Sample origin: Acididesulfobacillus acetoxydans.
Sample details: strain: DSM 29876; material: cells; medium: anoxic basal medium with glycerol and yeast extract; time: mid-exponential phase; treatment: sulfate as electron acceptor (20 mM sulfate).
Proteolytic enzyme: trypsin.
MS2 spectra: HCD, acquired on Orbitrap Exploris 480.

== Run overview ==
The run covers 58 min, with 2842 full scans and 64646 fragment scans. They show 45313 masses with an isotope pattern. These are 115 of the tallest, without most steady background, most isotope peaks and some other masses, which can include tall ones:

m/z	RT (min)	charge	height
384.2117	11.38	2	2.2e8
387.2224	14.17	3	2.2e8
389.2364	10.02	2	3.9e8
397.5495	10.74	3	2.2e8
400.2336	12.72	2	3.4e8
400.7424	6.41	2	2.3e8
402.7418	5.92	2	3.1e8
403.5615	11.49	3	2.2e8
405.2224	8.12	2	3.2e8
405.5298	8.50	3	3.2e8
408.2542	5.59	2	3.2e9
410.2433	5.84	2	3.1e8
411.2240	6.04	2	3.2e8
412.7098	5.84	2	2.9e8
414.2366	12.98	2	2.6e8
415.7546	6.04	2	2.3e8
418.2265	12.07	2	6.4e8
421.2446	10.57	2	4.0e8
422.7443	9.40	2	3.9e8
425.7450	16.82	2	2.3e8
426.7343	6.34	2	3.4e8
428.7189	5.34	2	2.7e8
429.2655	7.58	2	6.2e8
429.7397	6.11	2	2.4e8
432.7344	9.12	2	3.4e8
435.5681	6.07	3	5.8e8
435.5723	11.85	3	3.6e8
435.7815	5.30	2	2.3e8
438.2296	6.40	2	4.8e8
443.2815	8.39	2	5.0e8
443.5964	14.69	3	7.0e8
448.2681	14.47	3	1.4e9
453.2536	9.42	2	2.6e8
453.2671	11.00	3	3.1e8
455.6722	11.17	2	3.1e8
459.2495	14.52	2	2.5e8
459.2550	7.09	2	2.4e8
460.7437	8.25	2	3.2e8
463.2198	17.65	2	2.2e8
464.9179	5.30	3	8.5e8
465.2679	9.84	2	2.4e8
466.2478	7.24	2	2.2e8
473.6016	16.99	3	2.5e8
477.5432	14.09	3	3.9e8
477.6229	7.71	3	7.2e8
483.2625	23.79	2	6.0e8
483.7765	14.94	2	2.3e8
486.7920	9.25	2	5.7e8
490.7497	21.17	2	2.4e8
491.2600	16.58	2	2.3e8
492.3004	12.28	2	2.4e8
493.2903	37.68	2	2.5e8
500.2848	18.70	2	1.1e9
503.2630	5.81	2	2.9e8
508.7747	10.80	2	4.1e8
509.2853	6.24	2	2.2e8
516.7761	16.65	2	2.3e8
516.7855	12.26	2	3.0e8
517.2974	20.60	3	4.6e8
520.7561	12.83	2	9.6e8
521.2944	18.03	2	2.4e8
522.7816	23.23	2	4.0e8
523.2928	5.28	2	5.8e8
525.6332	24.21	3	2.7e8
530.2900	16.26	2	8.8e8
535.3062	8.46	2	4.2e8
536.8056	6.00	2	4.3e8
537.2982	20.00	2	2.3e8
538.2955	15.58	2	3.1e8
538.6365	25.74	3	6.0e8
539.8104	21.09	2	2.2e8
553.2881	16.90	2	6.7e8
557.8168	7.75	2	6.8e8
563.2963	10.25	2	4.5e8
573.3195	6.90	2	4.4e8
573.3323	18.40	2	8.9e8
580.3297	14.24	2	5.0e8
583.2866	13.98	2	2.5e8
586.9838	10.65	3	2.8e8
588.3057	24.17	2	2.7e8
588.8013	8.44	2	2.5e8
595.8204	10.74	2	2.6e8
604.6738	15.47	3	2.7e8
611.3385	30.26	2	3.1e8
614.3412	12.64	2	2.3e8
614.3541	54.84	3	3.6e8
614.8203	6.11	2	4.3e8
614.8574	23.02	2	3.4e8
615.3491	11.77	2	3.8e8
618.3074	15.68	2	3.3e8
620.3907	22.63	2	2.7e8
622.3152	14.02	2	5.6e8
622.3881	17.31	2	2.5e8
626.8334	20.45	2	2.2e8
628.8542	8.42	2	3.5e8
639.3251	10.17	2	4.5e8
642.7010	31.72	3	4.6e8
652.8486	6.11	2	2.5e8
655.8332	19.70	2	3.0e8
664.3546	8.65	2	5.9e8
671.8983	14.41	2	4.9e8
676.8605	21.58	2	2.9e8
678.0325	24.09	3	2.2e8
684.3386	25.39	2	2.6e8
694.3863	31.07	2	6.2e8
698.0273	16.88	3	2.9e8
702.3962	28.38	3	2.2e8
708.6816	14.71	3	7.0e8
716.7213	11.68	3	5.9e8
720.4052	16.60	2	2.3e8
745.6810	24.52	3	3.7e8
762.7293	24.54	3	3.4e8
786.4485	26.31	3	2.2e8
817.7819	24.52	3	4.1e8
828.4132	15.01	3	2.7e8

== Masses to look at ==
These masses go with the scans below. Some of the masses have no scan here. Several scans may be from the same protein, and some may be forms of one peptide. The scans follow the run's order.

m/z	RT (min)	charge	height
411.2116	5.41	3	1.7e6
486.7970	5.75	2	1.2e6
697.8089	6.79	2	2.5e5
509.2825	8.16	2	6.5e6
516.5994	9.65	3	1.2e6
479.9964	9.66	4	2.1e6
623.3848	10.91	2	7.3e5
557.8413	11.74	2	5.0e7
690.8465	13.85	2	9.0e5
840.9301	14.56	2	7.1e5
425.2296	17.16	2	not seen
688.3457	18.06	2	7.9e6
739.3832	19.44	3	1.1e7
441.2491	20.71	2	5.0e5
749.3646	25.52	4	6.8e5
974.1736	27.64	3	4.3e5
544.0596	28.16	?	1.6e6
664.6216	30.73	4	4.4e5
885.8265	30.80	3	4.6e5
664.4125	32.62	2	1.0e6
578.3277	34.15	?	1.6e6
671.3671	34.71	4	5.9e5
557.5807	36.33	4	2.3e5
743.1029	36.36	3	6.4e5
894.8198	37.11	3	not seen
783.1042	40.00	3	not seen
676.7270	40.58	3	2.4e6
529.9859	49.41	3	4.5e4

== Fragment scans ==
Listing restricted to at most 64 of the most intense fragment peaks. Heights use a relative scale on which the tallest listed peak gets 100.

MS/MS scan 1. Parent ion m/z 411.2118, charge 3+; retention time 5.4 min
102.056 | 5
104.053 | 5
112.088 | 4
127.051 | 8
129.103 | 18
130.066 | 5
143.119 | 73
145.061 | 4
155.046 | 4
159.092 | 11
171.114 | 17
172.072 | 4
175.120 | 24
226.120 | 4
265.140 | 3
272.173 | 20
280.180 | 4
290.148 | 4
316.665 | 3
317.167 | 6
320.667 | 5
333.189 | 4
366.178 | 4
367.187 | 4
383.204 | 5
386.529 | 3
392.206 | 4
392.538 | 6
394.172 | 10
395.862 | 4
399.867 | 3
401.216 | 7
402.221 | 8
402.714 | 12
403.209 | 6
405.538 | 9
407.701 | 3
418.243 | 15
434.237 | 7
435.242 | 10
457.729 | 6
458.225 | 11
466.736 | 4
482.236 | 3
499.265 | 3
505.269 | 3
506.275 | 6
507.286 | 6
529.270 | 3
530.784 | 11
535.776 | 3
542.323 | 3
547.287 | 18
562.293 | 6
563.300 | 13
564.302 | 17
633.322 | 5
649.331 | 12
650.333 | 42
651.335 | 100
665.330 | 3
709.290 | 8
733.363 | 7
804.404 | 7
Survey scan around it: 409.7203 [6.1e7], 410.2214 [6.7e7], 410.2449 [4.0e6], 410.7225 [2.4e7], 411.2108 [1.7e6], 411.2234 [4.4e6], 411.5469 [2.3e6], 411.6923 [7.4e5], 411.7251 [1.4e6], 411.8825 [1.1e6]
Annotated peaks: 102.06 [imm(E)] | 112.09 [imm(R-NH3)] | 155.05 [b2-NH3] | 159.09 [imm(W)] | 172.07 [b2] | 175.12 [y1] | 265.14 [y4-H2O++] | 272.17 [a3] | 290.15 [y2] | 367.19 [y5++] | 392.21 [y9+++] | 401.22 [y3-NH3] | 405.54 [precursor-NH3+++] | 407.70 [b7++] | 418.24 [y3] | 457.73 [y7-H2O++] | 458.23 [y7-NH3++] | 466.74 [y7++] | 482.24 [b5-NH3] | 499.27 [b5] | 529.27 [y4-H2O] | 530.78 [y8++] | 547.29 [y4] | 733.36 [y5] | 804.40 [y6]
Proposed peptide: GNKQAWEKDR
Confidence: confident, 99%
Alternative assignments: -

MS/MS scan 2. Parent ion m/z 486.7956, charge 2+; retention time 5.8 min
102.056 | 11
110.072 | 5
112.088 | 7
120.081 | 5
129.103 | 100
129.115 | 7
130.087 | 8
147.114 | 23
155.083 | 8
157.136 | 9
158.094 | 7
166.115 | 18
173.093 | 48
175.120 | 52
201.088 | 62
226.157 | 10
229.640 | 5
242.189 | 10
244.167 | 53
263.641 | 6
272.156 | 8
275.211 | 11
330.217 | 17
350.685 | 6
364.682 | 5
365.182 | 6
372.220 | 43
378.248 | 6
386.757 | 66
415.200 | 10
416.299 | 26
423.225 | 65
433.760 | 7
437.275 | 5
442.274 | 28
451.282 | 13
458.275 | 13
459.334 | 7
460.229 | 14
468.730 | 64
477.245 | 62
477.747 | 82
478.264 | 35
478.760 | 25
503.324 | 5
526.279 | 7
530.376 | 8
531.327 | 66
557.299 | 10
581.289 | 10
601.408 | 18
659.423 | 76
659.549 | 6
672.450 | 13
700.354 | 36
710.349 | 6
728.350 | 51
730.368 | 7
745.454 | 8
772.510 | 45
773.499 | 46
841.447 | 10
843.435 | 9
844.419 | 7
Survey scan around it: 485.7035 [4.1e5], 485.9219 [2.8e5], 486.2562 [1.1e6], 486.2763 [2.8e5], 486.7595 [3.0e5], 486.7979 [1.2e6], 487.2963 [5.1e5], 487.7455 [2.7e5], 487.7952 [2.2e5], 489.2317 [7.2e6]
Annotated peaks: 102.06 [imm(E)] | 112.09 [imm(R-NH3)] | 129.12 [imm(R)] | 158.09 [y1-NH3] | 173.09 [a2] | 175.12 [y1] | 201.09 [b2] | 330.22 [y5++] | 378.25 [y6-NH3++] | 386.76 [y6++] | 416.30 [y3] | 442.27 [b4] | 451.28 [y7++] | 531.33 [y4] | 557.30 [b5] | 659.42 [y5] | 772.51 [y6]
Proposed peptide: AEIKDLKR
Confidence: confident, 99%
Alternative assignments: -

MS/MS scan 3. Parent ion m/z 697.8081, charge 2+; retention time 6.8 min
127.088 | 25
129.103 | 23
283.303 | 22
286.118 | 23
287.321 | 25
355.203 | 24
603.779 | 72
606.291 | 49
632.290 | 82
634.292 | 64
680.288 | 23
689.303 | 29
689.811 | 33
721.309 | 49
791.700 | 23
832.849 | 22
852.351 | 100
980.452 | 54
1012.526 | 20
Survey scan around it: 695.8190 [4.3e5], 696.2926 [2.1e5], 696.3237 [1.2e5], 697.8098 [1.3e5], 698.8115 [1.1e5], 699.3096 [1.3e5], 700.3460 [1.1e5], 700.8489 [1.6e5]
Annotated peaks: 286.12 [b3] | 603.78 [y10++] | 606.29 [y5] | 632.29 [y11++] | 689.30 [precursor-NH3++] | 689.81 [precursor-NH3++ iso1] | 721.31 [y6] | 852.35 [y7] | 980.45 [y8]
Proposed peptide: MGPEKMDSTENR
Confidence: confident, 99%
Alternative assignments: -

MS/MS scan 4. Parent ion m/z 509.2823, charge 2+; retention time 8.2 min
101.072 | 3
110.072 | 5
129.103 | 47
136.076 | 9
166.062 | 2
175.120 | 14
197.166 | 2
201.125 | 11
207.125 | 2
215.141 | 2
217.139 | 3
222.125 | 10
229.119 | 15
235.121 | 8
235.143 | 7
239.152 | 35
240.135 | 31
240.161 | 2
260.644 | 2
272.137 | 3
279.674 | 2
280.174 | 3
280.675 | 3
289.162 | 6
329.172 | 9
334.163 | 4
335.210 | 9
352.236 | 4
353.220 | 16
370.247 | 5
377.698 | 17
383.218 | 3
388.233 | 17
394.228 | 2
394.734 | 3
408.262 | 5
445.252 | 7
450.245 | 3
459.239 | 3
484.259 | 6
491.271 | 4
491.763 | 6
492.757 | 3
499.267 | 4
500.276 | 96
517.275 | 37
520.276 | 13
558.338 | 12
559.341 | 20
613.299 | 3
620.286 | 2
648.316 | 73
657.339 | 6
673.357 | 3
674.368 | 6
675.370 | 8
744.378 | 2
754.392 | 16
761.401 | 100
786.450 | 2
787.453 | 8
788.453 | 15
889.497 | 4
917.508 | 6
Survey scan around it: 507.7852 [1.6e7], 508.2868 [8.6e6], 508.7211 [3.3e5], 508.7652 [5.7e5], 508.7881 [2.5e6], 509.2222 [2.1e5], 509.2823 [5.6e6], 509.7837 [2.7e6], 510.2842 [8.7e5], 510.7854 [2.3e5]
Annotated peaks: 101.07 [a1] | 175.12 [y1] | 201.13 [internal EV-CO] | 229.12 [internal EV] | 239.15 [b2-H2O] | 240.14 [b2-NH3] | 272.14 [y2-NH3] | 289.16 [y2] | 352.24 [b3-H2O] | 353.22 [b3-NH3] | 370.25 [b3] | 388.23 [y3] | 445.25 [y7++] | 484.26 [b4-NH3] | 499.27 [y4-H2O] | 500.28 [precursor-H2O++] | 517.28 [y4] | 613.30 [b5-NH3] | 648.32 [y5] | 744.38 [y6-NH3] | 761.40 [y6] | 889.50 [y7]
Proposed peptide: QKLMEVNR
Confidence: confident, 99%
Alternative assignments: -

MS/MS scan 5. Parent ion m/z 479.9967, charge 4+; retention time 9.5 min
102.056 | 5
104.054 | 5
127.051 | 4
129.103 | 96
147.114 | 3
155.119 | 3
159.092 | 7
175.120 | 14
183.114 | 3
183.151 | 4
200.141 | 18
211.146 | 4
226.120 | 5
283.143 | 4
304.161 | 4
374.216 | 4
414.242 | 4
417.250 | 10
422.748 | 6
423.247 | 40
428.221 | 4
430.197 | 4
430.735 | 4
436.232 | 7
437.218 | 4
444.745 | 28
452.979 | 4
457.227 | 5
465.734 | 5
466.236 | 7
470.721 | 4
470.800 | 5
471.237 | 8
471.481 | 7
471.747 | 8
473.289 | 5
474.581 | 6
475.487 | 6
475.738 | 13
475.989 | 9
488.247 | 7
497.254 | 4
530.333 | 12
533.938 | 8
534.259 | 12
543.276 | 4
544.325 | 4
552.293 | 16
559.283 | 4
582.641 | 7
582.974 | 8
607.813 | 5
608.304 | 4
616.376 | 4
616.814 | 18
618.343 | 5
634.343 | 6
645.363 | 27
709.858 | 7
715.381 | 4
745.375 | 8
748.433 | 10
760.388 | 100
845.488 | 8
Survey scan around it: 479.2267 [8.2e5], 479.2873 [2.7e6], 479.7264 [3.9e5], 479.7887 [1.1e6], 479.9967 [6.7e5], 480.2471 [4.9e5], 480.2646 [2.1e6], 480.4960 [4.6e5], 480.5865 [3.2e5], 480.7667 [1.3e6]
Annotated peaks: 102.06 [imm(E)] | 104.05 [imm(M)] | 159.09 [imm(W)] | 175.12 [y1] | 283.14 [b3-NH3] | 374.22 [y3] | 428.22 [b4] | 430.74 [y7++] | 471.75 [b8++] | 475.49 [precursor-H2O++++] | 475.74 [precursor-NH3++++] | 475.99 [precursor-NH3++++ iso1] | 488.25 [y8++] | 497.25 [y12+++] | 552.29 [y9++] | 582.64 [y14+++] | 582.97 [y14+++ iso1] | 607.81 [y10-H2O++] | 608.30 [y10-NH3++] | 616.81 [y10++] | 709.86 [y11++] | 745.38 [y12++]
Proposed peptide: GNKQAWEKDRQMAQAR
Confidence: confident, 99%
Alternative assignments: -
Another precursor seems to contribute: AKDDILER (2+), giving 200.14 [b2] | 417.25 [y3] | 430.20 [b4] | 530.33 [y4] | 645.36 [y5] | 760.39 [y6]

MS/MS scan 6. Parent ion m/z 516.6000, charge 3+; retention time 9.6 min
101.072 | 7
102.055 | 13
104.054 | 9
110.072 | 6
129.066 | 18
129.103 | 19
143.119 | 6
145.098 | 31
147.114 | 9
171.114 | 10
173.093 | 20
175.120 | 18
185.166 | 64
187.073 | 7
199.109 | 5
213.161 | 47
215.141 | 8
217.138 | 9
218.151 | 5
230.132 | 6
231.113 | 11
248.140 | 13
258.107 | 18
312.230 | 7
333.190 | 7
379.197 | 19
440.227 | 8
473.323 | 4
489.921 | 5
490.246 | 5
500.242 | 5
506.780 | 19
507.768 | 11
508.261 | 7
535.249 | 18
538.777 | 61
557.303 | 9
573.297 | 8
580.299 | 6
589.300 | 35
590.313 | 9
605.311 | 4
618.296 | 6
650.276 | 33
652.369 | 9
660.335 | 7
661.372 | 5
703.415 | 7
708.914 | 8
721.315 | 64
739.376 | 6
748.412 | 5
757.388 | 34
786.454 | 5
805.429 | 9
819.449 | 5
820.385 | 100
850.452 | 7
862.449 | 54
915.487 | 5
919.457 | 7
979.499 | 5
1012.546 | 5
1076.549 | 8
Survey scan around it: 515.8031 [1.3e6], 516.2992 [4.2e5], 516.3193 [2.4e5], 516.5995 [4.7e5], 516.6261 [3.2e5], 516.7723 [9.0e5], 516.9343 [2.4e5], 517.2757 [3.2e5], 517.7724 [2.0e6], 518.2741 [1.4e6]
Annotated peaks: 101.07 [a2] | 102.06 [imm(E)] | 104.05 [imm(M)] | 129.07 [b2] | 175.12 [y1] | 258.11 [b3] | 473.32 [y4] | 490.25 [y8++] | 506.78 [y9-CH4SO++] | 538.78 [y9++] | 557.30 [y10-CH4SO++] | 580.30 [y10-H2O++] | 589.30 [y10++] | 703.42 [y6] | 786.45 [y7-CH4SO] | 850.45 [y7] | 979.50 [y8] | 1012.55 [y9-CH4SO] | 1076.55 [y9]
Proposed peptide: AGEITPEM[Oxidation]ETVAKR
Confidence: confident, 99%
Alternative assignments: -
Another precursor seems to contribute: LVVADSDSAR (2+), giving 213.16 [b2] | 312.23 [b3] | 333.19 [y3] | 535.25 [y5] | 650.28 [y6] | 721.32 [y7] | 820.39 [y8] | 919.46 [y9]

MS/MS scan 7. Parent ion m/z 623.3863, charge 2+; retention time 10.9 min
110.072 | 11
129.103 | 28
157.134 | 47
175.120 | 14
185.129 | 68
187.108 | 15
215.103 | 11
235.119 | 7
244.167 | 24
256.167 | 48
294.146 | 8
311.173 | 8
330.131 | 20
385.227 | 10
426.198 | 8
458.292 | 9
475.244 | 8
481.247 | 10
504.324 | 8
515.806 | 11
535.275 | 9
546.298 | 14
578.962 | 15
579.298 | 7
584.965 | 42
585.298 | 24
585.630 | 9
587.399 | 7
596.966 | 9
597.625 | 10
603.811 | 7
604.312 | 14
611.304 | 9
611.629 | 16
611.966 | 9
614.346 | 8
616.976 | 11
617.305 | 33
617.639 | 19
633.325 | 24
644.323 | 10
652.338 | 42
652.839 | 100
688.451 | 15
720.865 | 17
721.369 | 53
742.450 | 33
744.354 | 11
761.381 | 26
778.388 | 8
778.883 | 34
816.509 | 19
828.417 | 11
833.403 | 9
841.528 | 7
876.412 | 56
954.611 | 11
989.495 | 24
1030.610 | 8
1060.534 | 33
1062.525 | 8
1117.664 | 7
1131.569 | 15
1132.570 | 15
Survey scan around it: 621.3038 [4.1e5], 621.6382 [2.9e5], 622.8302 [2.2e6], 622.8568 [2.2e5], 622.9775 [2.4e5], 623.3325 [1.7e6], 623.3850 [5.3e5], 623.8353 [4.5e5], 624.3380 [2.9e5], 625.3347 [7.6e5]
Annotated peaks: 129.10 [y1-H2O] | 504.32 [b4] | 742.45 [y7] | 841.53 [y8] | 954.61 [y9] | 1117.66 [y10]
Proposed peptide: KYLVPLAKGEK
Confidence: fairly confident, 90%
Alternative assignments: -

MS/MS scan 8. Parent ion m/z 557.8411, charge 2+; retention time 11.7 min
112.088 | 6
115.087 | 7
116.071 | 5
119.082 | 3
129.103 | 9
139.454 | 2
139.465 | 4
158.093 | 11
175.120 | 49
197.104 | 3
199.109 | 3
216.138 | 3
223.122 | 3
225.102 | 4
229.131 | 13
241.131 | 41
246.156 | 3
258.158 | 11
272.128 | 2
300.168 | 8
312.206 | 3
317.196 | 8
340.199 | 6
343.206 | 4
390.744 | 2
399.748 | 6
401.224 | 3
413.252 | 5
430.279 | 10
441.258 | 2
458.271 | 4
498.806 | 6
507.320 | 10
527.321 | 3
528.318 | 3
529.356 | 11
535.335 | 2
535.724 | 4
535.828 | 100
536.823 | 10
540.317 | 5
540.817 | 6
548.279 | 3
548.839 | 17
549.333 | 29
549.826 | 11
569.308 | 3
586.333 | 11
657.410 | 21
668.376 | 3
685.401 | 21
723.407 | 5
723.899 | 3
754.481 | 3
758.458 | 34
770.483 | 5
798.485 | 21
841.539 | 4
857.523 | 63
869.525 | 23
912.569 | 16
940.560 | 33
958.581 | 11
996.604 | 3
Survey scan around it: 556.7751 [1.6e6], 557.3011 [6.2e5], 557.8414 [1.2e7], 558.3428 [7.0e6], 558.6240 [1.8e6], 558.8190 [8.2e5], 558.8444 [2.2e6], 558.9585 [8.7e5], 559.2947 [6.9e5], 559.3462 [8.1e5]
Annotated peaks: 112.09 [imm(R-NH3)] | 158.09 [y1-NH3] | 175.12 [y1] | 229.13 [y2-NH3] | 241.13 [b2-NH3] | 246.16 [y2] | 258.16 [b2] | 300.17 [y3-NH3] | 317.20 [y3] | 340.20 [b3-NH3] | 343.21 [b6++] | 390.74 [b7-H2O++] | 399.75 [b7++] | 413.25 [y4-NH3] | 430.28 [y4] | 458.27 [b4] | 498.81 [y9-NH3++] | 507.32 [y9++] | 529.36 [y5] | 548.84 [precursor-H2O++] | 549.33 [precursor-NH3++] | 569.31 [b5-NH3] | 586.33 [b5] | 657.41 [y6] | 668.38 [b6-NH3] | 685.40 [b6] | 758.46 [y7] | 798.49 [b7] | 857.52 [y8] | 869.53 [b8] | 912.57 [a9] | 940.56 [b9] | 996.60 [y9-NH3]
Proposed peptide: TRVTQVLAAR
Confidence: confident, 99%
Alternative assignments: -

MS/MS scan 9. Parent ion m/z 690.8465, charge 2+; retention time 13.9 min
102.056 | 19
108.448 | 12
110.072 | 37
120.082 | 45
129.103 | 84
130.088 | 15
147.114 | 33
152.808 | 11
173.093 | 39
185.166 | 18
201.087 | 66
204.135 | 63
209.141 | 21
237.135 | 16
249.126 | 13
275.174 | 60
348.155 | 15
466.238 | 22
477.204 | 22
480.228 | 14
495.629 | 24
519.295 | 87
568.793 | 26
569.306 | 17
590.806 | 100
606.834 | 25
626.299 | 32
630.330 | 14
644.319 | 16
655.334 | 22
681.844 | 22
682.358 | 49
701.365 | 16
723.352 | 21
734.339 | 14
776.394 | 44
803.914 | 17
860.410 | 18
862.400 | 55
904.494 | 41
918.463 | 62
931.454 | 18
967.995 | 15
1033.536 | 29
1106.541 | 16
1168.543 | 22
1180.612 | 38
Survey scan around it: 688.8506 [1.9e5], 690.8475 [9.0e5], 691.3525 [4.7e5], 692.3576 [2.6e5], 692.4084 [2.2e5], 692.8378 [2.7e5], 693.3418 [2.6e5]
Annotated peaks: 102.06 [imm(E)] | 120.08 [imm(F)] | 129.10 [y1-H2O] | 130.09 [y1-NH3] | 147.11 [y1] | 173.09 [a2] | 201.09 [b2] | 204.14 [y2] | 275.17 [y3] | 348.16 [b3] | 477.20 [b4] | 480.23 [b8++] | 519.30 [y5] | 590.81 [y10++] | 630.33 [y6-NH3] | 655.33 [y11++] | 681.84 [precursor-H2O++] | 734.34 [b6] | 776.39 [y7] | 862.40 [b7] | 904.49 [y8] | 1033.54 [y9] | 1180.61 [y10]
Proposed peptide: AEFEKEQPFAGK
Confidence: confident, 99%
Alternative assignments: -

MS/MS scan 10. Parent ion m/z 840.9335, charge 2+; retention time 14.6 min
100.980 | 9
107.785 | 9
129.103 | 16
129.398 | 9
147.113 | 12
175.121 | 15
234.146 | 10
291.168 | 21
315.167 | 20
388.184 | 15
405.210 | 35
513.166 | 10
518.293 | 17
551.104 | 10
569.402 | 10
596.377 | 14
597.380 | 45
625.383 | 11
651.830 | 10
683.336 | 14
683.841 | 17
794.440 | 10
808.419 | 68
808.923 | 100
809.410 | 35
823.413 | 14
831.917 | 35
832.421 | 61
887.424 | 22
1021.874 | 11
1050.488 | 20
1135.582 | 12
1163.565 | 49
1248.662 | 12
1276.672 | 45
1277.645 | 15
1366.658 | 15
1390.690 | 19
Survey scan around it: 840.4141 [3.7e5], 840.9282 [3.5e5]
Annotated peaks: 129.10 [y1-H2O] | 147.11 [y1] | 234.15 [y2] | 291.17 [y3] | 388.18 [y4-NH3] | 405.21 [y4] | 518.29 [y5] | 794.44 [y7] | 831.92 [precursor-H2O++] | 832.42 [precursor-NH3++] | 887.42 [b9] | 1050.49 [b10] | 1135.58 [a11] | 1163.57 [b11] | 1248.66 [a12] | 1276.67 [b12] | 1390.69 [b13]
Proposed peptide: TTAVREGGDYIINGSK
Confidence: fairly confident, 90%
Alternative assignments: -

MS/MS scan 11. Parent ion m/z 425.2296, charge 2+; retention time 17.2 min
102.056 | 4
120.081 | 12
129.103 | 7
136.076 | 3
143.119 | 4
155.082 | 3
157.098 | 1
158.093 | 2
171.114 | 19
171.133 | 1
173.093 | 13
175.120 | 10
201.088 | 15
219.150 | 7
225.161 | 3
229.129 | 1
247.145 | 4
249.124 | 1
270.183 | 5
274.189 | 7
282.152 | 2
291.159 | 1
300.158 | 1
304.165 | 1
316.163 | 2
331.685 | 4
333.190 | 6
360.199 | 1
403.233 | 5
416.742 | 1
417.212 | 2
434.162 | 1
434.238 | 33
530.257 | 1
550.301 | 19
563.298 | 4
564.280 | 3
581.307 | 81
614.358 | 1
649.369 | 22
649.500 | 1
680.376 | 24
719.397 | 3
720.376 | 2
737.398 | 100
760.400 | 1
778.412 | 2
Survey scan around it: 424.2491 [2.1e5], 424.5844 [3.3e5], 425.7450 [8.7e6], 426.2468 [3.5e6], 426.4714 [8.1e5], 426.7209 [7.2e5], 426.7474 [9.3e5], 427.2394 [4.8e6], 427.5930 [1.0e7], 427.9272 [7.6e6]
Annotated peaks: 102.06 [imm(E)] | 120.08 [imm(F)] | 158.09 [y1-NH3] | 173.09 [a2] | 175.12 [y1] | 201.09 [b2] | 274.19 [y2] | 300.16 [b3] | 403.23 [y3] | 550.30 [y4] | 649.37 [y5] | 760.40 [y6-H2O] | 778.41 [y6]
Proposed peptide: AEVFEVR
Confidence: confident, 99%
Alternative assignments: -
Another precursor seems to contribute: IGVFTSAR (2+), giving 171.11 [b2] | 270.18 [b3] | 333.19 [y3] | 434.24 [y4] | 581.31 [y5] | 680.38 [y6] | 737.40 [y7]

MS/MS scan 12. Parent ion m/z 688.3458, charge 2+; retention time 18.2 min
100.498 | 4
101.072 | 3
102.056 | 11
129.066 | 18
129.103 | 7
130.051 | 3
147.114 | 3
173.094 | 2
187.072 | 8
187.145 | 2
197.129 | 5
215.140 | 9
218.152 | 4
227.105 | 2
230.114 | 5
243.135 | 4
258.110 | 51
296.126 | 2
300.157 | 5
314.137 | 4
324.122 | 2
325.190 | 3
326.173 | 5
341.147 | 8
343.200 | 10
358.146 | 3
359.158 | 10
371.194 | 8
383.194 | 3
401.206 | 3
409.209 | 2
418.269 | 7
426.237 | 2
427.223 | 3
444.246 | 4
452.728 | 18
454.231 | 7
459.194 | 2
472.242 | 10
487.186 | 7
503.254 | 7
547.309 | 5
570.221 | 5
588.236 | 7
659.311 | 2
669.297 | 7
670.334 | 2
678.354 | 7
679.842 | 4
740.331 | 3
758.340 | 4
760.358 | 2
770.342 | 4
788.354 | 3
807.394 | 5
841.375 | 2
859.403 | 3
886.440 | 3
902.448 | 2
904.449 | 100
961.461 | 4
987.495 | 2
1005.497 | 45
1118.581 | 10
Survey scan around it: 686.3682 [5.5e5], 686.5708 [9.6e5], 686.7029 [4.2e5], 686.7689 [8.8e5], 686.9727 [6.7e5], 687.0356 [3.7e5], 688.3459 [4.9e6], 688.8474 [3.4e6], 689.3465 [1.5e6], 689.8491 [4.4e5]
Compared with scan 6, this peptide measures about 172.10 Da lighter. Shared peaks include scan 6's b2 and b3. Shifted by that mass, divided by the ion's charge: that scan's y7 to 678.35 (y6 here), y8 to 807.39 (y7 here), y9 to 904.45 (y8 here), y9++ to 452.73 (y8++ here), y10++ to 503.25 (y9++ here).
Annotated peaks: 101.07 [a2] | 102.06 [imm(E)] | 129.07 [b2] | 129.10 [y1-H2O] | 147.11 [y1] | 187.07 [internal GE] | 187.15 [internal IT-CO] | 197.13 [internal IT-H2O] | 215.14 [internal IT] | 218.15 [y2] | 227.11 [internal PE] | 230.11 [a3] | 243.14 [internal EI] | 258.11 [b3] | 300.16 [internal GEI] | 343.20 [a4] | 358.15 [internal PEM] | 371.19 [b4] | 401.21 [internal GEIT] | 418.27 [y4] | 444.25 [a5] | 452.73 [y8++] | 454.23 [b5-H2O] | 459.19 [internal TPEM] | 472.24 [b5] | 487.19 [internal PEME] | 503.25 [y9++] | 547.31 [y5] | 588.24 [internal PEMET] | 678.35 [y6] | 679.84 [precursor-NH3++] | 807.39 [y7] | 886.44 [y8-H2O] | 904.45 [y8] | 987.50 [y9-H2O] | 1005.50 [y9] | 1118.58 [y10]
Proposed peptide: AGEITPEMETVAK
Confidence: confident, 99%
Alternative assignments: -

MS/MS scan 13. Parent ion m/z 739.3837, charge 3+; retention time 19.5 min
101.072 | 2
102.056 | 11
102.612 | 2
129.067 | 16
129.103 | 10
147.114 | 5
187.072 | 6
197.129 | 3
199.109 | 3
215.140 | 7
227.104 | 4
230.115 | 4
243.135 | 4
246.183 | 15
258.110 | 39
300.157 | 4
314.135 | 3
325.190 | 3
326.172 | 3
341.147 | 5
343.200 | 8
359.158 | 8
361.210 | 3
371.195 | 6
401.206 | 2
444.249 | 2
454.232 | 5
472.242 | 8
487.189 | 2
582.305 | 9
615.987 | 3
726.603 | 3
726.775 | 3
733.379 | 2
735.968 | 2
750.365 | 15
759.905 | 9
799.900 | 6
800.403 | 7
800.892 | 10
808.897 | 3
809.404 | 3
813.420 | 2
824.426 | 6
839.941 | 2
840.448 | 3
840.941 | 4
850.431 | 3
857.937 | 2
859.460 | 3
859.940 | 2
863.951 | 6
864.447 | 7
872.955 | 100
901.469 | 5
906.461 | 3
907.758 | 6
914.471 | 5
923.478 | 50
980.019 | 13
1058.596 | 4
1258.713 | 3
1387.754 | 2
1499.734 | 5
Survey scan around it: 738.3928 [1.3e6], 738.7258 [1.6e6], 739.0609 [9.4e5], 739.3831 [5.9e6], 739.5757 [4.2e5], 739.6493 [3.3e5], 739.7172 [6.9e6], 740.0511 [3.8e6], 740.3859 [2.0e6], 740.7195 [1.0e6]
Against scan 12, the neutral mass is about 840.45 Da heavier. Shared peaks include scan 12's b2, b3, b4, b5 and y1. Moved by the same mass, divided by the ion's charge: scan 12's y2 to 1058.60 (y9 here), y4 to 1258.71 (y11 here), y5 to 1387.75 (y12 here), y8++ to 872.96 (y15++ here), y9++ to 923.48 (y16++ here).
Annotated peaks: 101.07 [a2] | 102.06 [imm(E)] | 129.07 [b2] | 129.10 [y1-H2O] | 147.11 [y1] | 187.07 [internal GE] | 197.13 [internal IT-H2O] | 199.11 [internal TP] | 215.14 [internal IT] | 227.10 [internal PE] | 230.12 [a3] | 243.14 [internal EI] | 246.18 [y2] | 258.11 [b3] | 300.16 [internal GEI] | 343.20 [y3-H2O] | 361.21 [y3] | 371.20 [b4] | 401.21 [internal GEIT] | 444.25 [a5] | 454.23 [b5-H2O] | 472.24 [b5] | 487.19 [internal PEME] | 733.38 [precursor-H2O+++] | 759.91 [y13++] | 824.43 [y14++] | 859.46 [y7] | 863.95 [y15-H2O++] | 864.45 [y15-NH3++] | 872.96 [y15++] | 914.47 [y16-H2O++] | 923.48 [y16++] | 980.02 [y17++] | 1058.60 [y9] | 1258.71 [y11] | 1387.75 [y12]
Proposed peptide: AGEITPEMETVAKRENVDVK
Confidence: confident, 99%
Alternative assignments: -

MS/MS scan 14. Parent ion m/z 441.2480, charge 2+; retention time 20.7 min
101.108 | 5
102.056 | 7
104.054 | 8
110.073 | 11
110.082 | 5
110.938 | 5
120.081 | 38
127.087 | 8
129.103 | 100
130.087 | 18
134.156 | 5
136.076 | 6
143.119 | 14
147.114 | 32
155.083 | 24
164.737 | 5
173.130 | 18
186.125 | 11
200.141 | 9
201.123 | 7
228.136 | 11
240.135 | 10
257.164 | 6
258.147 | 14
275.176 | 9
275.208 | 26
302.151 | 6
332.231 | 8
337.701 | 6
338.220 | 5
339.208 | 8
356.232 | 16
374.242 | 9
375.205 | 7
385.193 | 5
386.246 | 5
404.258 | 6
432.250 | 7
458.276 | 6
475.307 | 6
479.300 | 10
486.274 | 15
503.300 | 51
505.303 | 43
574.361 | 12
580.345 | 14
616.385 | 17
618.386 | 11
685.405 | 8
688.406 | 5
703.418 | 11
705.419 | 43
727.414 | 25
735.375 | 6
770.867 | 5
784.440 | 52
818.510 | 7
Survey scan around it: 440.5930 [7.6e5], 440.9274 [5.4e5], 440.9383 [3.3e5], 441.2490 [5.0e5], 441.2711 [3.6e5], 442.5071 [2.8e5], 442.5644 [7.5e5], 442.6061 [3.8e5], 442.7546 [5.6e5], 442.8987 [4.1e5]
Annotated peaks: 101.11 [imm(K)] | 120.08 [imm(F)] | 127.09 [a2] | 129.10 [y1-H2O] | 130.09 [y1-NH3] | 147.11 [y1] | 155.08 [b2] | 275.21 [y2] | 302.15 [b3] | 332.23 [y3] | 385.19 [b4-H2O] | 432.25 [precursor-H2O++] | 479.30 [y4] | 580.35 [y5] | 727.41 [y6] | 735.38 [b7] | 784.44 [y7]
Proposed peptide: PGFTFGKK
Confidence: confident, 99%
Alternative assignments: -

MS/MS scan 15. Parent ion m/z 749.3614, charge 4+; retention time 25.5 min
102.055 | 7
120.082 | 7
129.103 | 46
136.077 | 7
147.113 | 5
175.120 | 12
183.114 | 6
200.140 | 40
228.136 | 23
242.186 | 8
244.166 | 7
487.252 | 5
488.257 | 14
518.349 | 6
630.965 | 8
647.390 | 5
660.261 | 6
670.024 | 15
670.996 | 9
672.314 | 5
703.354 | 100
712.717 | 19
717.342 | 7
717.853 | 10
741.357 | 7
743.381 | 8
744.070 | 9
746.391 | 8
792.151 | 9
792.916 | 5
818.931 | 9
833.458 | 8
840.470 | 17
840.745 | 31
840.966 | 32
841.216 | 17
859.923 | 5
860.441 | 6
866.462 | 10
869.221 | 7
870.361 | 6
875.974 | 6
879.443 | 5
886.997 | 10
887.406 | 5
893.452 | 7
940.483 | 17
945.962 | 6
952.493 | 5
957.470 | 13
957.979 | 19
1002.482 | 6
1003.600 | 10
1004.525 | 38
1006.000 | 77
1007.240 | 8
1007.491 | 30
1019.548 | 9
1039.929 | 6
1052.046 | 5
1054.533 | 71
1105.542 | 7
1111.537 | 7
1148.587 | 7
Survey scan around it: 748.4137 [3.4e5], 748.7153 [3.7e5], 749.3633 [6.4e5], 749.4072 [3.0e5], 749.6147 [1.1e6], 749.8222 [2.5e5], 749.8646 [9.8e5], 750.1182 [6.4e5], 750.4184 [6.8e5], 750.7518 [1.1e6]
Annotated peaks: 102.06 [imm(E)] | 136.08 [imm(Y)] | 175.12 [y1] | 200.14 [a2] | 228.14 [b2] | 488.26 [y10+++] | 518.35 [y4] | 647.39 [y5] | 671.00 [y16+++] | 703.35 [y17+++] | 818.93 [y12++] | 833.46 [y6] | 870.36 [b9-NH3] | 887.41 [b9] | 957.47 [y15++] | 957.98 [y15++ iso1] | 1006.00 [y16++] | 1019.55 [y7] | 1054.53 [y17++] | 1148.59 [y8]
Proposed peptide: NLNGTGDNTPPGGYSSWKEWWESKKR
Confidence: fairly confident, 90%
Alternative assignments: -

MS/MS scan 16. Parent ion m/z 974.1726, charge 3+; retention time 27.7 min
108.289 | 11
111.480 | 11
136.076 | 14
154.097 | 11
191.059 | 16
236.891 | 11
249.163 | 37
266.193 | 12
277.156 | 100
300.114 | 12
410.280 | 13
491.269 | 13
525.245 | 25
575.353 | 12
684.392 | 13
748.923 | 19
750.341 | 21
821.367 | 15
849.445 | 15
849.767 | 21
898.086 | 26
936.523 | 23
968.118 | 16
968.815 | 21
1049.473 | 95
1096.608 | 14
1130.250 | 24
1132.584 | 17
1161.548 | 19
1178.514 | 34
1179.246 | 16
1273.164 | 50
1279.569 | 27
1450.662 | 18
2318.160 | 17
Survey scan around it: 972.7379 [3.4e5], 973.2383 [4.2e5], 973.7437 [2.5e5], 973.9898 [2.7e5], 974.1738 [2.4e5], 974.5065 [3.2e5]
Annotated peaks: 136.08 [imm(Y)] | 249.16 [a2] | 277.16 [b2] | 410.28 [internal PLAK] | 525.25 [y11++] | 750.34 [y8] | 936.52 [b18++] | 1049.47 [y11] | 1178.51 [y12] | 1279.57 [y13]
Proposed peptide: YLVPLAKGEKMGALGLTEPMAGSDASGTR
Confidence: fairly confident, 90%
Alternative assignments: -

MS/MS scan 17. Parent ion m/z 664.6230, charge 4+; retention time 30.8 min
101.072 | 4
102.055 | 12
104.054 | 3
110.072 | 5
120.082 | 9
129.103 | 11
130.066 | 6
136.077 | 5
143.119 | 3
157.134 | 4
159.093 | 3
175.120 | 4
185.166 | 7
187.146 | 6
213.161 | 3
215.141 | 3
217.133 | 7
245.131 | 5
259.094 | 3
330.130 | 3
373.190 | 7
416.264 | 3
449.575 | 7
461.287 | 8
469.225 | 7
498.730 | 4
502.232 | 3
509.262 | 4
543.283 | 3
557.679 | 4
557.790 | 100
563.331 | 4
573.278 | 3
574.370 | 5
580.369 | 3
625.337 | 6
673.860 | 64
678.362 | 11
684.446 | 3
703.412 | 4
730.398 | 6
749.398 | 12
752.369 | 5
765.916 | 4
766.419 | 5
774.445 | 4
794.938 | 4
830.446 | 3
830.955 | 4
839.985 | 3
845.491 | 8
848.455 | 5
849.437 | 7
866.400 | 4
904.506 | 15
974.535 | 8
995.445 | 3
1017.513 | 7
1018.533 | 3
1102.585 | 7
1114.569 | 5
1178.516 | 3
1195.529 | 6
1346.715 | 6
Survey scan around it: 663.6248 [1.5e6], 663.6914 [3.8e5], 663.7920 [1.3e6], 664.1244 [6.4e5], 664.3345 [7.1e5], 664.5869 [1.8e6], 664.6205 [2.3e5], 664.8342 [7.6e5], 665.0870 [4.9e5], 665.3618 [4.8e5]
Annotated peaks: 101.07 [imm(Q)] | 102.06 [imm(E)] | 120.08 [imm(F)] | 175.12 [y1] | 185.17 [a2] | 213.16 [b2] | 416.26 [y3] | 509.26 [y9-NH3++] | 563.33 [y4] | 678.36 [y5] | 749.40 [y6] | 839.99 [b16++] | 904.51 [b17++] | 1017.51 [y9-NH3]
Proposed peptide: LVQALVKRPSLTGEEGEVADFLQR
Confidence: fairly confident, 90%
Alternative assignments: -
Another precursor seems to contribute: MVHTPWNEEAIPFQEAAEIGTRK (4+), giving 461.29 [y4] | 469.23 [b4] | 574.37 [y5] | 703.41 [y6] | 845.49 [y8] | 866.40 [b7] | 974.54 [y9] | 995.45 [b8] | 1102.59 [y10] | 1195.53 [b10] | 1346.72 [y12]

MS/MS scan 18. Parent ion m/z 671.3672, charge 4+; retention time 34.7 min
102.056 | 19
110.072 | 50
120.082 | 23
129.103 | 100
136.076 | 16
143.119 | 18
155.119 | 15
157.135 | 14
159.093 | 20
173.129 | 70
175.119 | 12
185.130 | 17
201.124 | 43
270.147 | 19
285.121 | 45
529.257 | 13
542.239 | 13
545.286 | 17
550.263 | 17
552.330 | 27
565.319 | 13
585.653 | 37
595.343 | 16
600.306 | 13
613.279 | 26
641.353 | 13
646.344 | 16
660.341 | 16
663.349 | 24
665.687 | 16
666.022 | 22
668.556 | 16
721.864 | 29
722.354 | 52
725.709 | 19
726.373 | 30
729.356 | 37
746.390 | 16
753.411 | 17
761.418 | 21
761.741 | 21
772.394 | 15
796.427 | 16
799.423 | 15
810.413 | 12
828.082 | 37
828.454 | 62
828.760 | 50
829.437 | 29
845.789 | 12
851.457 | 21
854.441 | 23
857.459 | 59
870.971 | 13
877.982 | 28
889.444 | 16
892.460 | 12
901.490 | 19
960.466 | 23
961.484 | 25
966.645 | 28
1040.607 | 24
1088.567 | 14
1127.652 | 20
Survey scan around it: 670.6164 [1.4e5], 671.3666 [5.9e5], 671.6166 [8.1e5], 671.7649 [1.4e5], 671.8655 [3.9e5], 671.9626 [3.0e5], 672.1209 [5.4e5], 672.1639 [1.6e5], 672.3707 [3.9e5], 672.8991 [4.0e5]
Annotated peaks: 102.06 [imm(E)] | 110.07 [imm(H)] | 136.08 [imm(Y)] | 159.09 [imm(W)] | 173.13 [a2] | 201.12 [b2] | 270.15 [b3-H2O] | 285.12 [y2] | 542.24 [y4] | 600.31 [y10-NH3++] | 613.28 [y5] | 721.86 [y12++] | 726.37 [y6] | 761.42 [y20+++] | 772.39 [y13++] | 845.79 [b23+++] | 889.44 [y7] | 960.47 [y8] | 1088.57 [y9]
Proposed peptide: LSSLGLRIDALTPEQKAYLAAWHE
Confidence: fairly confident, 90%
Alternative assignments: -

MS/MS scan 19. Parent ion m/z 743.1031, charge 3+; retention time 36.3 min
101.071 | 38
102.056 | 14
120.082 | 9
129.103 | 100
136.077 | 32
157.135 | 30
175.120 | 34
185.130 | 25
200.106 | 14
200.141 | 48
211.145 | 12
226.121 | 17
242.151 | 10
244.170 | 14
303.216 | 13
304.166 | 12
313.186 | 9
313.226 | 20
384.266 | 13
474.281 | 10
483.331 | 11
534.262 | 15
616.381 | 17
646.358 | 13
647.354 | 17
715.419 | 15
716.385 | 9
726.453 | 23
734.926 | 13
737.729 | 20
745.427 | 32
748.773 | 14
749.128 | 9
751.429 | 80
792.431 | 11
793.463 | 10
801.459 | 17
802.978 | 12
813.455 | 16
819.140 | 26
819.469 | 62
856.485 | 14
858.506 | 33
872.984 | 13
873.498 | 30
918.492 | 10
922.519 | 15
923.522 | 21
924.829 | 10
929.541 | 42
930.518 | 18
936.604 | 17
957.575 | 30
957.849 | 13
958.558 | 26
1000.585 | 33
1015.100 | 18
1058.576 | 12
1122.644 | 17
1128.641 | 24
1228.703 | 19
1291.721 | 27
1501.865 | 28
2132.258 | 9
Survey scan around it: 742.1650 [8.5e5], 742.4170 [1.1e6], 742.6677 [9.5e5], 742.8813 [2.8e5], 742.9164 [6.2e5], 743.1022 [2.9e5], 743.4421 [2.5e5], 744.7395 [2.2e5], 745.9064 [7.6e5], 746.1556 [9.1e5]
Annotated peaks: 101.07 [imm(Q)] | 102.06 [imm(E)] | 136.08 [imm(Y)] | 157.14 [internal IA-CO] | 175.12 [y1] | 185.13 [internal IA] | 200.11 [internal QA] | 200.14 [b2] | 211.15 [internal PI] | 303.22 [y2] | 313.23 [b3] | 384.27 [b4] | 483.33 [b5] | 616.38 [y5] | 646.36 [y11++] | 726.45 [b8] | 745.43 [y6] | 751.43 [y13++] | 858.51 [y7] | 872.98 [y16++] | 922.52 [y17++] | 929.54 [y8] | 936.60 [b10] | 1000.59 [y9] | 1128.64 [y10] | 1291.72 [y11] | 1501.87 [y13]
Proposed peptide: AKIAVGSVPIYQAAIEAIEKR
Confidence: confident, 99%
Alternative assignments: -

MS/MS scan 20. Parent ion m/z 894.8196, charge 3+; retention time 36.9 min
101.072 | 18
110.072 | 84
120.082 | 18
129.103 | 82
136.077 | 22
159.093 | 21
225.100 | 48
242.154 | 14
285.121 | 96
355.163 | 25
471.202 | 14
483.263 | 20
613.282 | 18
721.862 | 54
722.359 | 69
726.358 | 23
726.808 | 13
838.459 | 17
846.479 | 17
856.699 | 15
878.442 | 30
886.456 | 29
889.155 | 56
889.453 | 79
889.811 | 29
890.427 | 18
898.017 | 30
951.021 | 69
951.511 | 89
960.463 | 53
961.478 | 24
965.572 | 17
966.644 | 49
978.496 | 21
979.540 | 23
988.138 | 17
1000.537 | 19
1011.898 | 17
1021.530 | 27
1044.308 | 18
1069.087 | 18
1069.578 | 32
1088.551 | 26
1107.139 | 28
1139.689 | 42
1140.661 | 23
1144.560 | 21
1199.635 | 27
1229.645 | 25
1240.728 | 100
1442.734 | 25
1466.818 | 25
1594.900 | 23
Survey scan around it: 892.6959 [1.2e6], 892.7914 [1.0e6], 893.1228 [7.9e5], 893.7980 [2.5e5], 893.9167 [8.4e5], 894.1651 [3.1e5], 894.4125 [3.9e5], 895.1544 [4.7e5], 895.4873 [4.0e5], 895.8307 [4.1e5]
The same neutral mass as scan 18, at another charge, but 2 min later. Shared peaks include that scan's y2, y5, y6, y8, y9 and y12++.
Annotated peaks: 101.07 [imm(Q)] | 110.07 [imm(H)] | 136.08 [imm(Y)] | 159.09 [imm(W)] | 285.12 [y2] | 355.16 [internal PEQ] | 471.20 [y3] | 613.28 [y5] | 721.86 [y12++] | 722.36 [y12++ iso1] | 726.36 [y6] | 889.16 [precursor-NH3+++] | 960.46 [y8] | 978.50 [y17++] | 1088.55 [y9] | 1139.69 [b11] | 1240.73 [b12] | 1442.73 [y12] | 1466.82 [b14] | 1594.90 [b15]
Proposed peptide: LSSLGLRIDALTPEQKAYLAAWHE
Confidence: fairly confident, 90%
Alternative assignments: -

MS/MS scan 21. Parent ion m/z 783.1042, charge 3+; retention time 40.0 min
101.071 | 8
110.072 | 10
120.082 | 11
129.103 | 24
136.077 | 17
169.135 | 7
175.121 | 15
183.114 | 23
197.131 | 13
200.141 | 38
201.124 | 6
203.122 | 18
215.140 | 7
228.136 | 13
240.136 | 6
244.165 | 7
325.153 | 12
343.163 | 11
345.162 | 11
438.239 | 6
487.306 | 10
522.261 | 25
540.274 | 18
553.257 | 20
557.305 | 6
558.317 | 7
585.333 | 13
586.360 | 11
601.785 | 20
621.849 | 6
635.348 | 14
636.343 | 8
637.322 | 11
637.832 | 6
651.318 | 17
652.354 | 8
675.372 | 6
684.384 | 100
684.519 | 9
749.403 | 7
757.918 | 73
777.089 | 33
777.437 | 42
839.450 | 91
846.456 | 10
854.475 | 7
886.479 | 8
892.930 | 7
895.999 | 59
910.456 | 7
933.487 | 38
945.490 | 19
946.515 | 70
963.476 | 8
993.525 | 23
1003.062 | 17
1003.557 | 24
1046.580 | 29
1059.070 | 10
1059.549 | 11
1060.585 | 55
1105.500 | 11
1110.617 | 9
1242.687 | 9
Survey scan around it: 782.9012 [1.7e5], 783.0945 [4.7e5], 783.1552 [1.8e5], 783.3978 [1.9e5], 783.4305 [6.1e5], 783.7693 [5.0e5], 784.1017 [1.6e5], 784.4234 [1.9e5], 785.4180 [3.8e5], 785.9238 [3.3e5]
Annotated peaks: 101.07 [a1] | 120.08 [imm(F)] | 136.08 [imm(Y)] | 175.12 [y1] | 197.13 [internal LT-H2O] | 200.14 [a2] | 215.14 [internal LT] | 228.14 [b2] | 325.15 [b3-H2O] | 343.16 [b3] | 438.24 [b4-H2O] | 540.27 [b5-NH3] | 558.32 [y4-NH3] | 585.33 [y11++] | 675.37 [y13-H2O++] | 684.38 [y13++] | 749.40 [y14-NH3++] | 757.92 [y14++] | 777.09 [precursor-H2O+++] | 839.45 [y15++] | 896.00 [y16++] | 946.52 [y17++] | 963.48 [b8-NH3] | 1003.06 [y18++] | 1003.56 [y18++ iso1] | 1059.55 [b9-H2O] | 1060.59 [y19++]
Proposed peptide: QVDLTLYFPTPNAAGLAPFRR
Confidence: fairly confident, 90%
Alternative assignments: -
Another precursor seems to contribute: MVNIAMHGHNPVLSEMVVAAAR (3+), giving 345.16 [b3] | 846.46 [y8] | 933.49 [y9] | 1105.50 [b10] | 1242.69 [y12]

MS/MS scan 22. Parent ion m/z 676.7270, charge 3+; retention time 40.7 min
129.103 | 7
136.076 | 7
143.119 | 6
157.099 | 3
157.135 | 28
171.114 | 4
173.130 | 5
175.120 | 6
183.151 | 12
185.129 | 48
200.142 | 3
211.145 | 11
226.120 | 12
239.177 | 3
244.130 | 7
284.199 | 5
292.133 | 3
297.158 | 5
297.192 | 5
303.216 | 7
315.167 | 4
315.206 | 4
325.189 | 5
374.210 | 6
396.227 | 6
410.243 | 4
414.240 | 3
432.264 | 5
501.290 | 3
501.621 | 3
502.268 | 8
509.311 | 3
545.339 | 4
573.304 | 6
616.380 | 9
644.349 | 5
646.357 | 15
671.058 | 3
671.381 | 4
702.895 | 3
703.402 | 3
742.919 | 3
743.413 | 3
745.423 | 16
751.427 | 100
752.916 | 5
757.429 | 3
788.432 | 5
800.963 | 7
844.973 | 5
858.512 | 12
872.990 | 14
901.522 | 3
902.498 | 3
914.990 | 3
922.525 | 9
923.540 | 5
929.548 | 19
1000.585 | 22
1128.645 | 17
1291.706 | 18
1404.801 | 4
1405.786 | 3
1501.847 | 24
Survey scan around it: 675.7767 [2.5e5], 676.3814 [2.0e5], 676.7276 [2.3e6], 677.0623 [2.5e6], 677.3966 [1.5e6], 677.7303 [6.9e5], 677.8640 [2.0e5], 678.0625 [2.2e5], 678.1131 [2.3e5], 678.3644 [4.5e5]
Against scan 19, this peptide measures about 199.13 Da lighter. Recurring here: that scan's y9, y10, y11, y11++, y13, y13++, y16++ and y17++. Shifted by that mass: that scan's b5 to 284.20 (b3 here).
Annotated peaks: 129.10 [internal VG-CO] | 136.08 [imm(Y)] | 143.12 [internal AV-CO] | 157.10 [internal VG] | 157.14 [a2] | 171.11 [internal AV] | 175.12 [y1] | 183.15 [internal PI-CO] | 185.13 [b2] | 211.15 [internal PI] | 226.12 [internal VGS-H2O] | 244.13 [internal VGS] | 284.20 [b3] | 292.13 [internal YQ] | 303.22 [y2] | 315.17 [internal AVGS] | 374.21 [internal PIY] | 410.24 [b5-H2O] | 432.26 [y3] | 502.27 [internal PIYQ] | 509.31 [b6-H2O] | 545.34 [y4] | 573.30 [internal PIYQA] | 616.38 [y5] | 644.35 [internal PIYQAA] | 646.36 [y11++] | 702.90 [y12++] | 703.40 [y12++ iso1] | 742.92 [y13-NH3++] | 745.42 [y6] | 751.43 [y13++] | 800.96 [y14++] | 858.51 [y7] | 872.99 [y16++] | 922.53 [y17++] | 929.55 [y8] | 1000.59 [y9] | 1128.65 [y10] | 1291.71 [y11] | 1404.80 [y12] | 1501.85 [y13]
Proposed peptide: IAVGSVPIYQAAIEAIEKR
Confidence: confident, 99%
Alternative assignments: -

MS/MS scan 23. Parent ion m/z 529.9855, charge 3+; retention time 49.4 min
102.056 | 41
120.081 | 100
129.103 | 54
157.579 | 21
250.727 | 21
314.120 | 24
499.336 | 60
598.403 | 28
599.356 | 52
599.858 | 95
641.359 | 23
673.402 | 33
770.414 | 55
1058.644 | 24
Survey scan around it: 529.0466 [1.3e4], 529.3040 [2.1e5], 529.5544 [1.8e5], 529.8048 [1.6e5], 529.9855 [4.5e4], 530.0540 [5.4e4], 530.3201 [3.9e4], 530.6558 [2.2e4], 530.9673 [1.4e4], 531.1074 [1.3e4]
Annotated peaks: 120.08 [imm(F)] | 129.10 [y1-H2O] | 499.34 [b4] | 598.40 [b5]
Proposed peptide: TLKRVVQDFPGLSK
Confidence: tentative, 50%
Alternative assignments: -

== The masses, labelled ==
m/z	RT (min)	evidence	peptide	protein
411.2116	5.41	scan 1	GNKQAWEKDR	Phosphomethylpyrimidine synthase (A0A8S0Y1Z0)
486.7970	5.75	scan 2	AEIKDLKR	histidine kinase (A0A8S0X5Q2)
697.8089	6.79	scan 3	MGPEKMDSTENR	ahcY
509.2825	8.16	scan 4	QKLMEVNR	histidine kinase (A0A8S0X5Q2)
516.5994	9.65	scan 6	AGEITPEM[Oxidation]ETVAKR	Phosphomethylpyrimidine synthase (A0A8S0Y1Z0)
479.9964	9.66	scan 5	GNKQAWEKDRQMAQAR	Phosphomethylpyrimidine synthase (A0A8S0Y1Z0)
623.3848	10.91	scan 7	KYLVPLAKGEK	Acyl-CoA dehydrogenase (A0A8S0XAY4)
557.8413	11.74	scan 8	TRVTQVLAAR	Phosphomethylpyrimidine synthase (A0A8S0Y1Z0)
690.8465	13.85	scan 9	AEFEKEQPFAGK	ahcY
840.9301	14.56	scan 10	TTAVREGGDYIINGSK	Acyl-CoA dehydrogenase (A0A8S0XAY4)
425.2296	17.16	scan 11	AEVFEVR	Uncharacterized protein (A0A8S0X1H3)
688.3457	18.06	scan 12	AGEITPEMETVAK	Phosphomethylpyrimidine synthase (A0A8S0Y1Z0)
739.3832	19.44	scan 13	AGEITPEMETVAKRENVDVK	Phosphomethylpyrimidine synthase (A0A8S0Y1Z0)
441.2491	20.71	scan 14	PGFTFGKK	Acyl-CoA dehydrogenase (A0A8S0XAY4)
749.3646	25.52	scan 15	NLNGTGDNTPPGGYSSWKEWWESKKR	Uncharacterized protein (A0A8S0X1H3)
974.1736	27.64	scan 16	YLVPLAKGEKMGALGLTEPMAGSDASGTR	Acyl-CoA dehydrogenase (A0A8S0XAY4)
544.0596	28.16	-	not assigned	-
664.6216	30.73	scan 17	LVQALVKRPSLTGEEGEVADFLQR	Peptidase M20 (A0A8S0WFG8)
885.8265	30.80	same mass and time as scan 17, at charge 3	LVQALVKRPSLTGEEGEVADFLQR	Peptidase M20 (A0A8S0WFG8)
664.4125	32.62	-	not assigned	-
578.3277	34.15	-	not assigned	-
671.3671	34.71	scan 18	LSSLGLRIDALTPEQKAYLAAWHE	ahcY
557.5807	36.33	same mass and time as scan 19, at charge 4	AKIAVGSVPIYQAAIEAIEKR	Phosphomethylpyrimidine synthase (A0A8S0Y1Z0)
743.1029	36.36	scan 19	AKIAVGSVPIYQAAIEAIEKR	Phosphomethylpyrimidine synthase (A0A8S0Y1Z0)
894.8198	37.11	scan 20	LSSLGLRIDALTPEQKAYLAAWHE	ahcY
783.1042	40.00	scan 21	QVDLTLYFPTPNAAGLAPFRR	Sporulation and spore germination (A0A8S0Y0U3)
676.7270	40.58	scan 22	IAVGSVPIYQAAIEAIEKR	Phosphomethylpyrimidine synthase (A0A8S0Y1Z0)
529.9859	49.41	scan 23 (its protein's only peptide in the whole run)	TLKRVVQDFPGLSK (uncertain)	DNA helicase, Rad3 (A0A8S0W5F4), if the peptide is right (rests on one peptide)

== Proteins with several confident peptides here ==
- Scans 1, 5, 6, 8, 12, 13, 19 and 22: 8 peptides of Phosphomethylpyrimidine synthase (DEACI_0775, A0A8S0Y1Z0). These scans cover residues 2-31, 117-137 and 364-379 of its 429 residues.
- Scans 2 and 4: 2 peptides of histidine kinase (DEACI_2520, A0A8S0X5Q2). These scans cover residues 67-74 and 212-219 of its 378 residues.
- Scans 3, 9, 18 and 20: 3 peptides of Adenosylhomocysteinase (ahcY, A0A8S0W2Z2). These scans cover residues 1-12, 43-54 and 402-425 of its 425 residues.
- Scans 7, 10, 14 and 16: 4 peptides of Acyl-CoA dehydrogenase (DEACI_1119, A0A8S0XAY4). These scans cover residues 109-154 and 191-198 of its 380 residues.
- Scans 11 and 15: 2 peptides of Uncharacterized protein (DEACI_2097, A0A8S0X1H3). These scans cover residues 6-31 and 77-83 of its 92 residues.